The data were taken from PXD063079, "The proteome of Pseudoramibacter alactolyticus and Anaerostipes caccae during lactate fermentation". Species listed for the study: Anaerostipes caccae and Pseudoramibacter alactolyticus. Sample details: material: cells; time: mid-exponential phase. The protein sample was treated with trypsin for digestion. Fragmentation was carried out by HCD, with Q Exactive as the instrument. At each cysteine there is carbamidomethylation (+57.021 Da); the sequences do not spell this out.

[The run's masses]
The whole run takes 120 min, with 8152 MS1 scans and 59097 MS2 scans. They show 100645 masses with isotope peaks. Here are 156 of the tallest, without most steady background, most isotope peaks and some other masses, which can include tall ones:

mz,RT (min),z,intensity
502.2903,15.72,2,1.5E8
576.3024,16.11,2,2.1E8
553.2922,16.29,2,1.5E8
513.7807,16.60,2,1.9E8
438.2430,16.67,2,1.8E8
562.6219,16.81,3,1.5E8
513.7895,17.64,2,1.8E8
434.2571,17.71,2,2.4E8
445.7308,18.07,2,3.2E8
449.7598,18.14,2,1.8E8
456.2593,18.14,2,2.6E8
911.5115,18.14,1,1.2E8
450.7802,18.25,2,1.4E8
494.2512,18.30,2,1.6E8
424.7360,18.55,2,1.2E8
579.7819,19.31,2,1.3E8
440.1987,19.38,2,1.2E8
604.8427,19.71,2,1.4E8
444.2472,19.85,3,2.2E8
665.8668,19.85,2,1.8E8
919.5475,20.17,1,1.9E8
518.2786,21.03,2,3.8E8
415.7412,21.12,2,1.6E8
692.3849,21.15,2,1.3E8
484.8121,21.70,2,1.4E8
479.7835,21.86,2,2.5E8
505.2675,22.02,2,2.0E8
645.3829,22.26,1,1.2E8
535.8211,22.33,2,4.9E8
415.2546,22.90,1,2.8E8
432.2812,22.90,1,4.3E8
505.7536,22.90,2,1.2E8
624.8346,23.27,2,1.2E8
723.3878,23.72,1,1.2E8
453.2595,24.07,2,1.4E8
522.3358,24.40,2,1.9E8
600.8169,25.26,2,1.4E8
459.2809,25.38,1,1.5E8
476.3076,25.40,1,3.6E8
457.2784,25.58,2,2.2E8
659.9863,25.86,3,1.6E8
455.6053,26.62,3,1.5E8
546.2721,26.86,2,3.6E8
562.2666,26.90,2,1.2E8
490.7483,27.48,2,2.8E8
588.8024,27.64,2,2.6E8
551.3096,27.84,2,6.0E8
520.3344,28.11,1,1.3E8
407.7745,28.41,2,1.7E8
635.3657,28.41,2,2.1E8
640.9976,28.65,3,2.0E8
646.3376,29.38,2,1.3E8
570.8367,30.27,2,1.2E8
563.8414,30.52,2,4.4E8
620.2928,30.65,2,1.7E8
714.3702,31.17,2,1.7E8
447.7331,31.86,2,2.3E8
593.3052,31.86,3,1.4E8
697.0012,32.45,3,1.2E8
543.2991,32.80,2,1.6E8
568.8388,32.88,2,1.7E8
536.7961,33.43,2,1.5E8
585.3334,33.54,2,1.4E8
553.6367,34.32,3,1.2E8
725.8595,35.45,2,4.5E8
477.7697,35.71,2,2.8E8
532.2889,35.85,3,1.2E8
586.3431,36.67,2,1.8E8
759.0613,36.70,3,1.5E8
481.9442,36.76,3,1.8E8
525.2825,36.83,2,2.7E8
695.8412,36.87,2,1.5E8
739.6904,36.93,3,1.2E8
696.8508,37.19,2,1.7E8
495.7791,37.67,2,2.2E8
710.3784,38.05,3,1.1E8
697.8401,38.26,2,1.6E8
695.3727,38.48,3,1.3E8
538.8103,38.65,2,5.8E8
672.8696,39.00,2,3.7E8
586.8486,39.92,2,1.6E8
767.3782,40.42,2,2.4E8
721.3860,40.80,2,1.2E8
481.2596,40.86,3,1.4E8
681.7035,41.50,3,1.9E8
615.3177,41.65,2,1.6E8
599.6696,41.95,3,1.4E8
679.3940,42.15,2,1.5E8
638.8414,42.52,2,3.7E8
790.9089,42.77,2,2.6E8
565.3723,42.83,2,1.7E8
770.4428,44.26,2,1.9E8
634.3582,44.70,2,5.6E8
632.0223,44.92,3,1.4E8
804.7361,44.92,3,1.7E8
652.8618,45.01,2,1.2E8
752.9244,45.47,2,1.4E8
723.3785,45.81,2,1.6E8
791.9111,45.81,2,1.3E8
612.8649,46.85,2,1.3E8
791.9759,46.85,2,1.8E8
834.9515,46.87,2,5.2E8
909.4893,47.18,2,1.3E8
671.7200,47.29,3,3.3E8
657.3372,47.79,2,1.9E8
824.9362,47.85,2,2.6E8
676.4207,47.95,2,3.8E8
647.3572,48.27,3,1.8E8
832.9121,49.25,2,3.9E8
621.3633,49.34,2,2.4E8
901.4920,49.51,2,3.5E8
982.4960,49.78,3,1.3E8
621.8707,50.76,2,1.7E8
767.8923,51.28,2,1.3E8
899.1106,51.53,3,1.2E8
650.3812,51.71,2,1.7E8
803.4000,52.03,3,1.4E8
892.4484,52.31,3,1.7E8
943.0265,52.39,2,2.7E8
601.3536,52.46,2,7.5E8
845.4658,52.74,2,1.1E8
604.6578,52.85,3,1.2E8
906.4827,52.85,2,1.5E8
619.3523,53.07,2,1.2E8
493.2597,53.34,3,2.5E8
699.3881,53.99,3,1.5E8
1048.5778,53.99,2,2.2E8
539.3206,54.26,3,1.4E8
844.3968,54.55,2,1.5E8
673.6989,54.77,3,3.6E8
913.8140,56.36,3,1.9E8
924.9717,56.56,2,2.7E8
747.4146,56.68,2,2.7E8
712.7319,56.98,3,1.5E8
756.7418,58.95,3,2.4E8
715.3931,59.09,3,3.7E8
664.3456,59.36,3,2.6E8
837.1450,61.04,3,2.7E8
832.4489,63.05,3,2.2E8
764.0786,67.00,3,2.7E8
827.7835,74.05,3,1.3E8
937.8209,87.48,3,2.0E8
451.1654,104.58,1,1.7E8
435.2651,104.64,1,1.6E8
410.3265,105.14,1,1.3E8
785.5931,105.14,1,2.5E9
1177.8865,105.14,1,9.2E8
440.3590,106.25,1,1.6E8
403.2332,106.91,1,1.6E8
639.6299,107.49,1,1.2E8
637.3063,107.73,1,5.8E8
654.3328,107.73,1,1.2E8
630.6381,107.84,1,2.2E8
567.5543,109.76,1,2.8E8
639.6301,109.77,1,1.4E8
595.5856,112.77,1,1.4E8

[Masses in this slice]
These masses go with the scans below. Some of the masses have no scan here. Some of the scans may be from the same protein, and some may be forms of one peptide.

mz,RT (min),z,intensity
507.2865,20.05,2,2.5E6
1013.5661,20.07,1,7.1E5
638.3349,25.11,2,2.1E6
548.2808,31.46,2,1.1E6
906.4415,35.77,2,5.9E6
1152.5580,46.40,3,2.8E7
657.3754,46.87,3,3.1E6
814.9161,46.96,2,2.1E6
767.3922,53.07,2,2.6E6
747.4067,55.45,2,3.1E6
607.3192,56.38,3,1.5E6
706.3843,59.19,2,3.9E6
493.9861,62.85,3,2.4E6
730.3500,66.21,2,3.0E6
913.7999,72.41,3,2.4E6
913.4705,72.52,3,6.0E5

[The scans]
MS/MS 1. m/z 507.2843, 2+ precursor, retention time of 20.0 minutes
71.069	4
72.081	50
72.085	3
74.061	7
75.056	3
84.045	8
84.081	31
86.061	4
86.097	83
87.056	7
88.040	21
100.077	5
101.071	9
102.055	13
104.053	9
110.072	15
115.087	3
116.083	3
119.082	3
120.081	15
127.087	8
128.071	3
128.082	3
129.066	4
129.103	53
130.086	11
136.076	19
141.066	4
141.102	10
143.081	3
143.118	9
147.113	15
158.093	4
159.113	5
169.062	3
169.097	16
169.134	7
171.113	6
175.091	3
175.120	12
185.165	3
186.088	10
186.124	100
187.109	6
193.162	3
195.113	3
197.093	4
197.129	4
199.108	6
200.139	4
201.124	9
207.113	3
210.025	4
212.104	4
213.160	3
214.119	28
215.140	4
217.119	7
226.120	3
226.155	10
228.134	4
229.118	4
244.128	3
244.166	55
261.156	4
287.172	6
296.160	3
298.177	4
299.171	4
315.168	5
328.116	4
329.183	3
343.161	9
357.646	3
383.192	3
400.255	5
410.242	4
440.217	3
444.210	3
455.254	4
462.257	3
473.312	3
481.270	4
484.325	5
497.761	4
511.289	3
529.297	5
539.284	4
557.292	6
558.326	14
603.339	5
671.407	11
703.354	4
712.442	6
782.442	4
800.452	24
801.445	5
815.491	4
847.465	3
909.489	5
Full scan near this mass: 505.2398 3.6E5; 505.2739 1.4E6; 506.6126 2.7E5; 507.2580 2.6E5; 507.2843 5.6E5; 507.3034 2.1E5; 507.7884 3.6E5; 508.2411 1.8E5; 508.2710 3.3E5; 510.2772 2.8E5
Identified fragments:
y1 +K: 147.113
y2 +P: 244.166
y4 +GV: 400.255
y6 +GT: 558.326
y7 +I: 671.407
y8 +E: 800.452
b2 +NV: 214.119
b3 +E: 343.161
y1-H2O: 129.103
y1-NH3: 130.086
y2-H2O: 226.155
y8-H2O: 782.442
b2-NH3: 197.093
a1: 87.056
a2: 186.124
a3: 315.168
int IG-CO: 143.118
int VP-CO: 169.134
int IG: 171.113
int VP: 197.129
int VE-CO: 201.124
int VE: 229.118
int IGTG: 329.183
imm. V: 72.081
imm. T: 74.061
imm. E-H2O: 84.045
imm. K-NH3: 84.081
imm. L/I: 86.097
imm. E: 102.055
Candidates, best first:
1. NVEIGTGVPK [very strong, 99%]
Protein: 3-dehydroquinate dehydratase (aroD, B0MDV6, Anaerostipes caccae)

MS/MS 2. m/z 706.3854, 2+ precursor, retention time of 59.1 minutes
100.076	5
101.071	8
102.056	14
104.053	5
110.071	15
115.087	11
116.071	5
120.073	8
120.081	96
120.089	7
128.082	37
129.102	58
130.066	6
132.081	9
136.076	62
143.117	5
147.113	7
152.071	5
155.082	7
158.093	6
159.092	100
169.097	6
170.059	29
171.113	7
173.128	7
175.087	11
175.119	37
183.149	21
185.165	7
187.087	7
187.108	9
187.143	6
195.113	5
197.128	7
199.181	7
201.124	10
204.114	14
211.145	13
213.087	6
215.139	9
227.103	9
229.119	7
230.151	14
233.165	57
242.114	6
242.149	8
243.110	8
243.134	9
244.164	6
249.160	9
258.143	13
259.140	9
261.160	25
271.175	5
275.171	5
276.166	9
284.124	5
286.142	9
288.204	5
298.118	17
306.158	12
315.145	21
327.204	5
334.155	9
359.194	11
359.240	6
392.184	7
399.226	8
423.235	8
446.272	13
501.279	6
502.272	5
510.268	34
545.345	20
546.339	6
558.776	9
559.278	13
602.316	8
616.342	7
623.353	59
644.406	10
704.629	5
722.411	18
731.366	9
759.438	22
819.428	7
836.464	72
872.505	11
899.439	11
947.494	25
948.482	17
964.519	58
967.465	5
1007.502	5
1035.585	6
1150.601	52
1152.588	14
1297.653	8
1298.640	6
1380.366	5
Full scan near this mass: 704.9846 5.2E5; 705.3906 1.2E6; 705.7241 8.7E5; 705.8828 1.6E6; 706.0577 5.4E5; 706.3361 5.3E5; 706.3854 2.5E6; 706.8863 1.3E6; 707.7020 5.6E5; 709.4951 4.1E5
Identified fragments:
y1 +R: 175.119
y2 +T: 276.166
y3 +F: 423.235
y4 +S: 510.268
y5 +L: 623.353
y6 +V: 722.411
y7 +N: 836.464
y8 +Q: 964.519
y9 +W: 1150.601
y10 +F: 1297.653
b2 +IF: 261.160
y1-NH3: 158.093
y2-NH3: 259.140
y7-NH3: 819.428
y8-NH3: 947.494
a2: 233.165
int LS-CO: 173.128
int LS: 201.124
int QN: 243.110
int FW-CO: 306.158
int WQ: 315.145
int NVL: 327.204
int FW: 334.155
imm. Q: 101.071
imm. F: 120.081
imm. W: 159.092
Candidates, best first:
1. IFWQNVLSFTR via the M+1 peak [very strong, 99%]
Protein: Transcriptional regulator, GntR family (ANACAC_02205, B0MFV5, Anaerostipes caccae)

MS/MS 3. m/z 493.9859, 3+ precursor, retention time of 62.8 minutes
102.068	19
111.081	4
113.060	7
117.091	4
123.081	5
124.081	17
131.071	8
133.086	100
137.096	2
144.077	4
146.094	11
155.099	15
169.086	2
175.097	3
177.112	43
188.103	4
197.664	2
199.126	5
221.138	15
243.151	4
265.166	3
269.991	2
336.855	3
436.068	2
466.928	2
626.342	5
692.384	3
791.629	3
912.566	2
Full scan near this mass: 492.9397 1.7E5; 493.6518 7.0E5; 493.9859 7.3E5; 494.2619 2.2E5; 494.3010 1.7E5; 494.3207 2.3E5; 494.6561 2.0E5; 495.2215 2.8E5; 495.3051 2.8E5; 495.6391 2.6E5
Identified fragments: no assignments
Candidates, best first: no peptide assigned

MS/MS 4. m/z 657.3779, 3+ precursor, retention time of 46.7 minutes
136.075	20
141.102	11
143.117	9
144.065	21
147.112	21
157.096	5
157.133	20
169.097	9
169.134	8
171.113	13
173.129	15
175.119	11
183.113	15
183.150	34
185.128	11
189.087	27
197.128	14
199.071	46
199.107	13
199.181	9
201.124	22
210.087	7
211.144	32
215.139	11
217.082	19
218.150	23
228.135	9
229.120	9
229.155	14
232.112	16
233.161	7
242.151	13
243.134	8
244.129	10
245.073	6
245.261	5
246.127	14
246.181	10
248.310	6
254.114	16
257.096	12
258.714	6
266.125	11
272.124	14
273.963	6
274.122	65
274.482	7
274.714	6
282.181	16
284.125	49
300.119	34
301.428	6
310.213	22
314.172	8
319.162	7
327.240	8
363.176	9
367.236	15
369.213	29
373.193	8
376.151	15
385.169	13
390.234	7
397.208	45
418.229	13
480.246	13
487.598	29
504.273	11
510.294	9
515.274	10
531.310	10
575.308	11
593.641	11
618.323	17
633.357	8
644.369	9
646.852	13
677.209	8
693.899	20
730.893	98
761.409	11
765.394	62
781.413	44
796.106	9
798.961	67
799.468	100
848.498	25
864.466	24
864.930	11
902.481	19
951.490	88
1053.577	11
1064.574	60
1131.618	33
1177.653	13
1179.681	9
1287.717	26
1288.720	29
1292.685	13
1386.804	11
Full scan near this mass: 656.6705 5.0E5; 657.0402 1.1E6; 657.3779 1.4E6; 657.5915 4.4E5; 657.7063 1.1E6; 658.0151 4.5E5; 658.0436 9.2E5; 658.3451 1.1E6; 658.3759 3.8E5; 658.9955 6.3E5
Identified fragments:
y1 +K: 147.112
y2 +A: 218.150
y4 +AE: 418.229
y5 +I: 531.310
y8 +EEI: 902.481
y10 +TK: 1131.618
y12 +GV: 1287.717
y12 2+: 644.369
y13 +V: 1386.804
y13 2+: 693.899
y15 2+ +PI: 798.961
y16 2+ +V: 848.498
b2 +IC: 274.122
b3 +V: 373.193
y2-NH3: 201.124
a2: 246.127
y15 2+ 13C: 799.468
y12 13C: 1288.720
Candidates, best first:
1. ICVPIVGVTKEEIIAEAK via the M+1 peak [very strong, 99%]
Protein: 3-dehydroquinate dehydratase (aroD, B0MDV6, Anaerostipes caccae)

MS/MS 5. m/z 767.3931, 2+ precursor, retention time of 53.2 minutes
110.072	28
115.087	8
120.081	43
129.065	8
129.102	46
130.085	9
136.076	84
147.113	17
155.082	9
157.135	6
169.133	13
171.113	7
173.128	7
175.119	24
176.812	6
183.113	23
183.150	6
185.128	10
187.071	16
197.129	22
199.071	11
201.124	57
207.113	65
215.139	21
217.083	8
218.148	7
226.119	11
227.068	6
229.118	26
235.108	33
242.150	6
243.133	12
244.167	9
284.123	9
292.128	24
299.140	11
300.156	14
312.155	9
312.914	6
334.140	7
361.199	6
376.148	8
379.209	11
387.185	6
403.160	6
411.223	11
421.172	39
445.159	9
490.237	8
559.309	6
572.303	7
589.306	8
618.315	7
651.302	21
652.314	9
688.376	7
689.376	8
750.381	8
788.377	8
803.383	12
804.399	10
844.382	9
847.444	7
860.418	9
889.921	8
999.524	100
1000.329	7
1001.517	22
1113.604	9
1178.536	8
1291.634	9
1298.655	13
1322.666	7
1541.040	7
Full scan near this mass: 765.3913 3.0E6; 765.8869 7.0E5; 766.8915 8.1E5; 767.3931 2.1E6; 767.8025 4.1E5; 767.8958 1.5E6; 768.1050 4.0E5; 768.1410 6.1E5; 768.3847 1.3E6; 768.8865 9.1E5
Identified fragments:
y1 +R: 175.119
y2 +W: 361.199
y3 +E: 490.237
y4 +V: 589.306
y5 +V: 688.376
y8 +PVD: 999.524
y11 +GEI: 1298.655
b2 +SF: 235.108
b3 +G: 292.128
b4 +E: 421.172
b4-H2O: 403.160
a2: 207.113
int GEI: 300.156
int PVD: 312.155
int FGE: 334.140
int PVDV: 411.223
imm. F: 120.081
y5 13C: 689.376
Candidates, best first:
1. SFGEIPVDVVEWR via the M+1 peak [very strong, 99%]
Protein: 3-dehydroquinate dehydratase (aroD, B0MDV6, Anaerostipes caccae)

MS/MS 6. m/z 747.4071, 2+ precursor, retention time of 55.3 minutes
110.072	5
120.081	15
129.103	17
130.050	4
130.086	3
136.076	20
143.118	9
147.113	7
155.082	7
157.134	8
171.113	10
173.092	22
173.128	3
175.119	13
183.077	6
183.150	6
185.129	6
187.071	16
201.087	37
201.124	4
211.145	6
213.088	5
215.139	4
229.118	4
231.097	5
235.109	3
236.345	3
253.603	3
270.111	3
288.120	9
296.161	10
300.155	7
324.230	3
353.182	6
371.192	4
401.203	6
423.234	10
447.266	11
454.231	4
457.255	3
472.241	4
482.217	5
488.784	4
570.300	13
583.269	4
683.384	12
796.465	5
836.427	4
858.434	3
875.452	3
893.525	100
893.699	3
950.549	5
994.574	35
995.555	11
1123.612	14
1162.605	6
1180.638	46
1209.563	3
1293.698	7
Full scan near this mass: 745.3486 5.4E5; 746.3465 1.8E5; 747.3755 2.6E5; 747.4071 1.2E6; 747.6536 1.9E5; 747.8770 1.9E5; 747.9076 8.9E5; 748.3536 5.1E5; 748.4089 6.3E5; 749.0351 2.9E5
Identified fragments:
y1 +R: 175.119
y3 +TF: 423.234
y4 +F: 570.300
y5 +L: 683.384
y6 +I: 796.465
y7 +P: 893.525
y7 2+: 447.266
y8 +T: 994.574
y9 +E: 1123.612
y10 +G: 1180.638
b2 +EA: 201.087
b4 +LG: 371.192
y8-H2O 2+: 488.784
b2-H2O: 183.077
b3-H2O: 296.161
b4-H2O: 353.182
b5-H2O: 482.217
b6-H2O: 583.269
a2: 173.092
int LG-CO: 143.118
int AL-CO: 157.134
int LG: 171.113
int PI-CO: 183.150
int AL: 185.129
int GE: 187.071
int PI: 211.145
int ET-H2O: 213.088
int ET: 231.097
int GET-H2O: 270.111
int GET: 288.120
int LGE: 300.155
int PIL: 324.230
int LGET: 401.203
imm. F: 120.081
Candidates, best first:
1. EALGETPILFTFR [very strong, 99%]
Protein: 3-dehydroquinate dehydratase (aroD, B0MDV6, Anaerostipes caccae)

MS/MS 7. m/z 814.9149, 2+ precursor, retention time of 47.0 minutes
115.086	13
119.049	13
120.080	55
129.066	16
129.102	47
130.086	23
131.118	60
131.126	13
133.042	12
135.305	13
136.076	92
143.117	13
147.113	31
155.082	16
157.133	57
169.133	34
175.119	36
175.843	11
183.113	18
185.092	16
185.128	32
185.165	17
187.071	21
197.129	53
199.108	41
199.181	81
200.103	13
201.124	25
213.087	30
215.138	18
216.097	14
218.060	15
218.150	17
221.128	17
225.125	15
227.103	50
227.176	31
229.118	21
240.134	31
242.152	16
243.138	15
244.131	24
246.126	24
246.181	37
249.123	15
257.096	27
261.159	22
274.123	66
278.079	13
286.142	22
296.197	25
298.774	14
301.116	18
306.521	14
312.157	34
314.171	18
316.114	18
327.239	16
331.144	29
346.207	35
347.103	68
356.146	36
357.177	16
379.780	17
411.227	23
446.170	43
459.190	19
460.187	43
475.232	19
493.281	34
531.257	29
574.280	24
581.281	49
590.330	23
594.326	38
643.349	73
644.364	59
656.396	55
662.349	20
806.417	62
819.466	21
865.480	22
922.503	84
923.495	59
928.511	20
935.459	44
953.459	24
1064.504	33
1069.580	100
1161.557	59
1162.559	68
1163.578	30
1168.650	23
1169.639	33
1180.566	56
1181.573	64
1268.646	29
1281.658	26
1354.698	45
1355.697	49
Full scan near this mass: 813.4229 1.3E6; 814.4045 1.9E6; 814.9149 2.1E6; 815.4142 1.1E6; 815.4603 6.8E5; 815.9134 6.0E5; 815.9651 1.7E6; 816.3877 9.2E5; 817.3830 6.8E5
Identified fragments:
y1 +K: 147.113
y2 +A: 218.150
y4 +GA: 346.207
y5 +F: 493.281
y6 +T: 594.326
y9 +SAL: 865.480
y10 +G: 922.503
y11 +F: 1069.580
y12 +V: 1168.650
y14 +GE: 1354.698
b2 +LC: 274.123
b3 +G: 331.144
b4 +E: 460.187
y1-H2O: 129.102
y1-NH3: 130.086
y2-NH3: 201.124
a2: 246.126
int GAA: 200.103
int GSA: 216.097
int GEV: 286.142
int CGE: 347.103
int CGEV: 446.170
imm. F: 120.080
imm. C(cam): 133.042
y14 13C: 1355.697
Candidates, best first:
1. LCGEVFGSALTFGAAK via the M+1 peak [very strong, 99%]
Protein: 3-dehydroquinate dehydratase (aroD, B0MDV6, Anaerostipes caccae)

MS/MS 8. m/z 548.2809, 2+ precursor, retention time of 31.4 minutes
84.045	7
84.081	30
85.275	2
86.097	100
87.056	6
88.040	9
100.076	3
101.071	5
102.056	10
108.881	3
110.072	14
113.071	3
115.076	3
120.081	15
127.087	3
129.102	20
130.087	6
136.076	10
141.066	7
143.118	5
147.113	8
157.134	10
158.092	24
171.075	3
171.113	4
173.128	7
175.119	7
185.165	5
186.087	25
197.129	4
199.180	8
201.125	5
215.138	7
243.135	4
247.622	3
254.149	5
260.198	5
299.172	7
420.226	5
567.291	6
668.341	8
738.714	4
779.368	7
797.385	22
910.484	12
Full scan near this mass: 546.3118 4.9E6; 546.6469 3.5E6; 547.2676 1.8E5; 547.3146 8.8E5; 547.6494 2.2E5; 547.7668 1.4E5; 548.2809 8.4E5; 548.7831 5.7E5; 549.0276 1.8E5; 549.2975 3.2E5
Identified fragments:
y1 +K: 147.113
y2 +L: 260.198
y3 +C: 420.226
y4 +F: 567.291
y5 +T: 668.341
y6 +E: 797.385
y7 +I: 910.484
b2 +NA: 186.087
b3 +I: 299.172
y1-H2O: 129.102
y1-NH3: 130.087
y6-H2O: 779.368
a1: 87.056
a2: 158.092
int IE-CO: 215.138
int IE: 243.135
imm. E-H2O: 84.045
imm. K-NH3: 84.081
imm. L/I: 86.097
imm. E: 102.056
imm. F: 120.081
Candidates, best first:
1. NAIETFCLK [very strong, 99%]
Protein: Transcriptional regulator, GntR family (ANACAC_02205, B0MFV5, Anaerostipes caccae)

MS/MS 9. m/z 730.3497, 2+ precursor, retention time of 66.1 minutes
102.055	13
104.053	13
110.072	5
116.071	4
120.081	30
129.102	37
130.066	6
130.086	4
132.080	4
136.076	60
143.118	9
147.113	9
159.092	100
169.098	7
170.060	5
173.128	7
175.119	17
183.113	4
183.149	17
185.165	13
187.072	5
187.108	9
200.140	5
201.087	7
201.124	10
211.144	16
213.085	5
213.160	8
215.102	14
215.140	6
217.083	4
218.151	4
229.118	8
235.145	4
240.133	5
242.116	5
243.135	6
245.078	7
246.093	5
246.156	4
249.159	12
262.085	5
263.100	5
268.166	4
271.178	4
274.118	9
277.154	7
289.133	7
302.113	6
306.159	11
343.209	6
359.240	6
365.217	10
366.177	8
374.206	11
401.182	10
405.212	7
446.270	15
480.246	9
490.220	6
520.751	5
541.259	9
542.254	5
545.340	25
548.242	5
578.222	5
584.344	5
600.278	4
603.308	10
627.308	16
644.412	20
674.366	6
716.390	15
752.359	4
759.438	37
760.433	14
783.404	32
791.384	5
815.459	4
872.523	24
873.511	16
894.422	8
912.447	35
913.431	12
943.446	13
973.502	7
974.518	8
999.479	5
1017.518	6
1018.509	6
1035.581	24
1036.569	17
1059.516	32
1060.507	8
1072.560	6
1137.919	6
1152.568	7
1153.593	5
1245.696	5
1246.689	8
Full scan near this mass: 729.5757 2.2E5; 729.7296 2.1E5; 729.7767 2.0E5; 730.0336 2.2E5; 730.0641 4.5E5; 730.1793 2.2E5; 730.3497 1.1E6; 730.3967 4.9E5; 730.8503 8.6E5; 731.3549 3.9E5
Identified fragments:
y1 +K: 147.113
y2 +A: 218.151
y3 +F: 365.217
y4 +D: 480.246
y5 +F: 627.308
y7 +GV: 783.404
y8 +E: 912.447
y9 +F: 1059.516
b2 +VD: 215.102
b3 +W: 401.182
y1-H2O: 129.102
y1-NH3: 130.086
y2-H2O: 200.140
y2-NH3: 201.124
a2: 187.108
int DWFE: 578.222
imm. E: 102.055
imm. F: 120.081
imm. W: 159.092
Candidates, best first:
1. VDWFEGVFDFAK [very strong, 99%]
Protein: 3-dehydroquinate dehydratase (aroD, B0MDV6, Anaerostipes caccae)

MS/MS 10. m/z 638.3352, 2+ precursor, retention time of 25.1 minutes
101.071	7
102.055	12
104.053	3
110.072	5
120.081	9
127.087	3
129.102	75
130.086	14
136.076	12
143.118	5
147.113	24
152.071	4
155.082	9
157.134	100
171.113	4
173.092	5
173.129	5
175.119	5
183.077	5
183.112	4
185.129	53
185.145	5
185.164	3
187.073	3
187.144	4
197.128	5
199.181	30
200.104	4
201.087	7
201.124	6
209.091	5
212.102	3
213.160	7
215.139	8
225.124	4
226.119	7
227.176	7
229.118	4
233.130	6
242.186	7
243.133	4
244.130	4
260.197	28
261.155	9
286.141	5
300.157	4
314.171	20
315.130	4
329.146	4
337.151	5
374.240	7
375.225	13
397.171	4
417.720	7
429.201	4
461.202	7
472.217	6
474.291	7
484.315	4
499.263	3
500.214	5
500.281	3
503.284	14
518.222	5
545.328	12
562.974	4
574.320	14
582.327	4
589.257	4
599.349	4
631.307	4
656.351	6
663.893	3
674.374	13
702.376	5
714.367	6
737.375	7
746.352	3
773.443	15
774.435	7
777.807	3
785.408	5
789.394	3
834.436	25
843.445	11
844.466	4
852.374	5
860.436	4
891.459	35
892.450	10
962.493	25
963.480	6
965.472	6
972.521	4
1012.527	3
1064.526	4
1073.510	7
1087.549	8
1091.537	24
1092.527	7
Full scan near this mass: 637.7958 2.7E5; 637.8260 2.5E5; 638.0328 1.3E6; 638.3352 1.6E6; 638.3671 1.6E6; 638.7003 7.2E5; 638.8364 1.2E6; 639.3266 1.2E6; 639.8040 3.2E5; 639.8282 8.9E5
Identified fragments:
y1 +K: 147.113
y2 +N: 261.155
y3 +L: 374.240
y4 +E: 503.284
y5 +A: 574.320
y6 +Y: 737.375
y7 +P: 834.436
y7 2+: 417.720
y8 +G: 891.459
y9 +A: 962.493
y10 +E: 1091.537
b2 +AI: 185.129
b3 +E: 314.171
y1-H2O: 129.102
y1-NH3: 130.086
y2-NH3: 244.130
a2: 157.134
int GP-CO: 127.087
int GP: 155.082
int EA-CO: 173.092
int EA-H2O: 183.077
int EA: 201.087
int IE-CO: 215.139
int IE-H2O: 225.124
int AGP: 226.119
int IE: 243.133
int PYAE: 461.202
imm. E: 102.055
imm. Y: 136.076
Candidates, best first:
1. AIEAGPYAELNK [very strong, 99%]
Protein: 3-dehydroquinate dehydratase (aroD, B0MDV6, Anaerostipes caccae)
Further peaks fit a co-eluting peptide: LLKENKVDAQVEAVDLK, charge 3, m/z 638.03; its peaks: b2 227.176, y2 260.197, y3 375.225, y4 474.291, b4 484.315, y5 545.328, y6 674.374, y7 773.443

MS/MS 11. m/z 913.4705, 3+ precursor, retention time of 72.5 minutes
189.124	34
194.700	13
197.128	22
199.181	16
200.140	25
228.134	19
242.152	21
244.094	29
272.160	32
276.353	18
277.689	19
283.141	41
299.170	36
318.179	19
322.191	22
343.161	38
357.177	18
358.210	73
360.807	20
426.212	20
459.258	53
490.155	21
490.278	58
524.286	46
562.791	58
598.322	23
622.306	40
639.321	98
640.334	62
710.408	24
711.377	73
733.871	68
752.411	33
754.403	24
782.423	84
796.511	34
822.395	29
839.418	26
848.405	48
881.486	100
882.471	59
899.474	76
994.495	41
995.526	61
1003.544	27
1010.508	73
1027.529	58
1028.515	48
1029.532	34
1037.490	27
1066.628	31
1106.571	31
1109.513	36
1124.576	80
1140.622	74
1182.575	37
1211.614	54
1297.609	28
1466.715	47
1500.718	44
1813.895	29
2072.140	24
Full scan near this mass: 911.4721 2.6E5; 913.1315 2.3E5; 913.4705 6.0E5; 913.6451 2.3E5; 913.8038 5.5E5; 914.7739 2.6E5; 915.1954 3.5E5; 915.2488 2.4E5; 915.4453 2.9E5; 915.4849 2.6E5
Identified fragments:
y2 +GL: 189.124
y6: 639.321
y7 +L: 752.411
y8 +F: 899.474
y9 +Q: 1027.529
y10 +L: 1140.622
y13 +NDM: 1500.718
b2 +KA: 200.140
b4 +SA: 358.210
b5 2+ +P: 228.134
b7 +GQ: 640.334
b8 +A: 711.377
b9 +A: 782.423
b10 +V: 881.486
b11 +N: 995.526
b12 +E: 1124.576
b12 2+: 562.791
b15 +LND: 1466.715
b15 2+: 733.871
y3-H2O: 299.170
y6-NH3: 622.306
y9-NH3: 1010.508
b12-H2O: 1106.571
int LQ: 242.152
int NE: 244.094
int PGQ: 283.141
int VNE: 343.161
int NEL: 357.177
int PGQAAV: 524.286
Candidates, best first:
1. KASAPGQAAVNELNDMLQFLHANQGL via the M+1 peak [very strong, 99%]
Protein: 3-dehydroquinate dehydratase (aroD, B0MDV6, Anaerostipes caccae)

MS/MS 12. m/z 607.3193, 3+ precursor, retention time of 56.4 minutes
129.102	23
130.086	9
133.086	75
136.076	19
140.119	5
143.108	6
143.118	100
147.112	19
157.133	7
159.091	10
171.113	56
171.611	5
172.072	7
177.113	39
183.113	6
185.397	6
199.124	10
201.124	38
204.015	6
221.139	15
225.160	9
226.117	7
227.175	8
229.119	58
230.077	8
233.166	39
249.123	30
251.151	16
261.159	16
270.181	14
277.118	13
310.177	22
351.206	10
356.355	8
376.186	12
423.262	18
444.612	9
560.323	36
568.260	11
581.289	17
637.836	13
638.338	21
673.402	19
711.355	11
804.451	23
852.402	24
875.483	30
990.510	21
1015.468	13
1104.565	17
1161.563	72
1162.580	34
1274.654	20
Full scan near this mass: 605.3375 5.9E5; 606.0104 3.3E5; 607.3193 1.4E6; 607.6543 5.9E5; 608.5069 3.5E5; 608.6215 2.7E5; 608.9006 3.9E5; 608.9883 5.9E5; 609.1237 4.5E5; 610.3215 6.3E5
Identified fragments:
y1 +K: 147.112
y2 +Y: 310.177
y3 +L: 423.262
y4 +H: 560.323
y5 +L: 673.402
y6 +M: 804.451
y7 +A: 875.483
y8 +D: 990.510
y9 +N: 1104.565
y10 +G: 1161.563
y10 2+: 581.289
y11 +L: 1274.654
y11 2+: 637.836
y12 2+ +F: 711.355
b2 +GI: 171.113
b3 +V: 270.181
y1-H2O: 129.102
y1-NH3: 130.086
a2: 143.118
int GN: 172.072
int VE-CO: 201.124
int VE: 229.119
int ND: 230.077
int FL-CO: 233.166
int EF-CO: 249.123
int LH: 251.151
int FL: 261.159
int EF: 277.118
int VEF: 376.186
imm. Y: 136.076
y11 2+ 13C: 638.338
Candidates, best first:
1. GIVEFLGNDAMLHLYK [very strong, 99%]
Protein: Transcriptional regulator, GntR family (ANACAC_02205, B0MFV5, Anaerostipes caccae)

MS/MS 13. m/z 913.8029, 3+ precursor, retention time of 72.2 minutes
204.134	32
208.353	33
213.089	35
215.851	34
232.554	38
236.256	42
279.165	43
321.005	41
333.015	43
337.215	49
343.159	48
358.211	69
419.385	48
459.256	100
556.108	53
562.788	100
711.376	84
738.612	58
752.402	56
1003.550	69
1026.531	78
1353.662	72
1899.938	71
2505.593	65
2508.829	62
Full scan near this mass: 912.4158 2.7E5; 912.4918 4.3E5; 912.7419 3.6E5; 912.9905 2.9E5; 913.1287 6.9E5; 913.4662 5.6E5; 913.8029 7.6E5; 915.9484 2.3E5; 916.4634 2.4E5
Identified fragments:
y7: 752.402
b4: 358.211
b8: 711.376
b12 2+: 562.788
int VNE: 343.159
Candidates, best first:
1. KASAPGQAAVNELNDMLQFLHANQGL via the M+2 peak [weak, 60%]
2. another sequence or form [weak, 40%]
Protein: 3-dehydroquinate dehydratase (aroD, B0MDV6, Anaerostipes caccae), if the peptide is right

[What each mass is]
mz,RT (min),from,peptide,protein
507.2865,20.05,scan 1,NVEIGTGVPK,aroD
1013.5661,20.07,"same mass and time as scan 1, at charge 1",NVEIGTGVPK,aroD
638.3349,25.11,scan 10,AIEAGPYAELNK,aroD
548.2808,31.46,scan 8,NAIETFCLK,"Transcriptional regulator, GntR family (B0MFV5)"
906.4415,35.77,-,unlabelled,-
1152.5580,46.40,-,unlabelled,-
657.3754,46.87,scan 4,ICVPIVGVTKEEIIAEAK via the M+1 peak,aroD
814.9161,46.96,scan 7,LCGEVFGSALTFGAAK via the M+1 peak,aroD
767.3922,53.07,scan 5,SFGEIPVDVVEWR via the M+1 peak,aroD
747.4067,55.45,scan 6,EALGETPILFTFR,aroD
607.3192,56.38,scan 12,GIVEFLGNDAMLHLYK,"Transcriptional regulator, GntR family (B0MFV5)"
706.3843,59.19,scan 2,IFWQNVLSFTR via the M+1 peak,"Transcriptional regulator, GntR family (B0MFV5)"
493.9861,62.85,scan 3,unlabelled,-
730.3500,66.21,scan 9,VDWFEGVFDFAK,aroD
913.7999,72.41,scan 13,KASAPGQAAVNELNDMLQFLHANQGL via the M+2 peak (uncertain),"aroD, if the peptide is right"
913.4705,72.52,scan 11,KASAPGQAAVNELNDMLQFLHANQGL via the M+1 peak,aroD

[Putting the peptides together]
- Scans 1, 4, 5, 6, 7, 9, 10 and 11: 8 peptides of 3-dehydroquinate dehydratase (aroD, B0MDV6, Anaerostipes caccae). These scans cover residues 8-60, 70-82, 91-102 and 214-255 of its 255 residues. Scan 13 may belong here too.
- Scans 2, 8 and 12: 3 peptides of Transcriptional regulator, GntR family (ANACAC_02205, B0MFV5, Anaerostipes caccae). These scans cover residues 85-93, 141-156 and 162-172 of its 224 residues.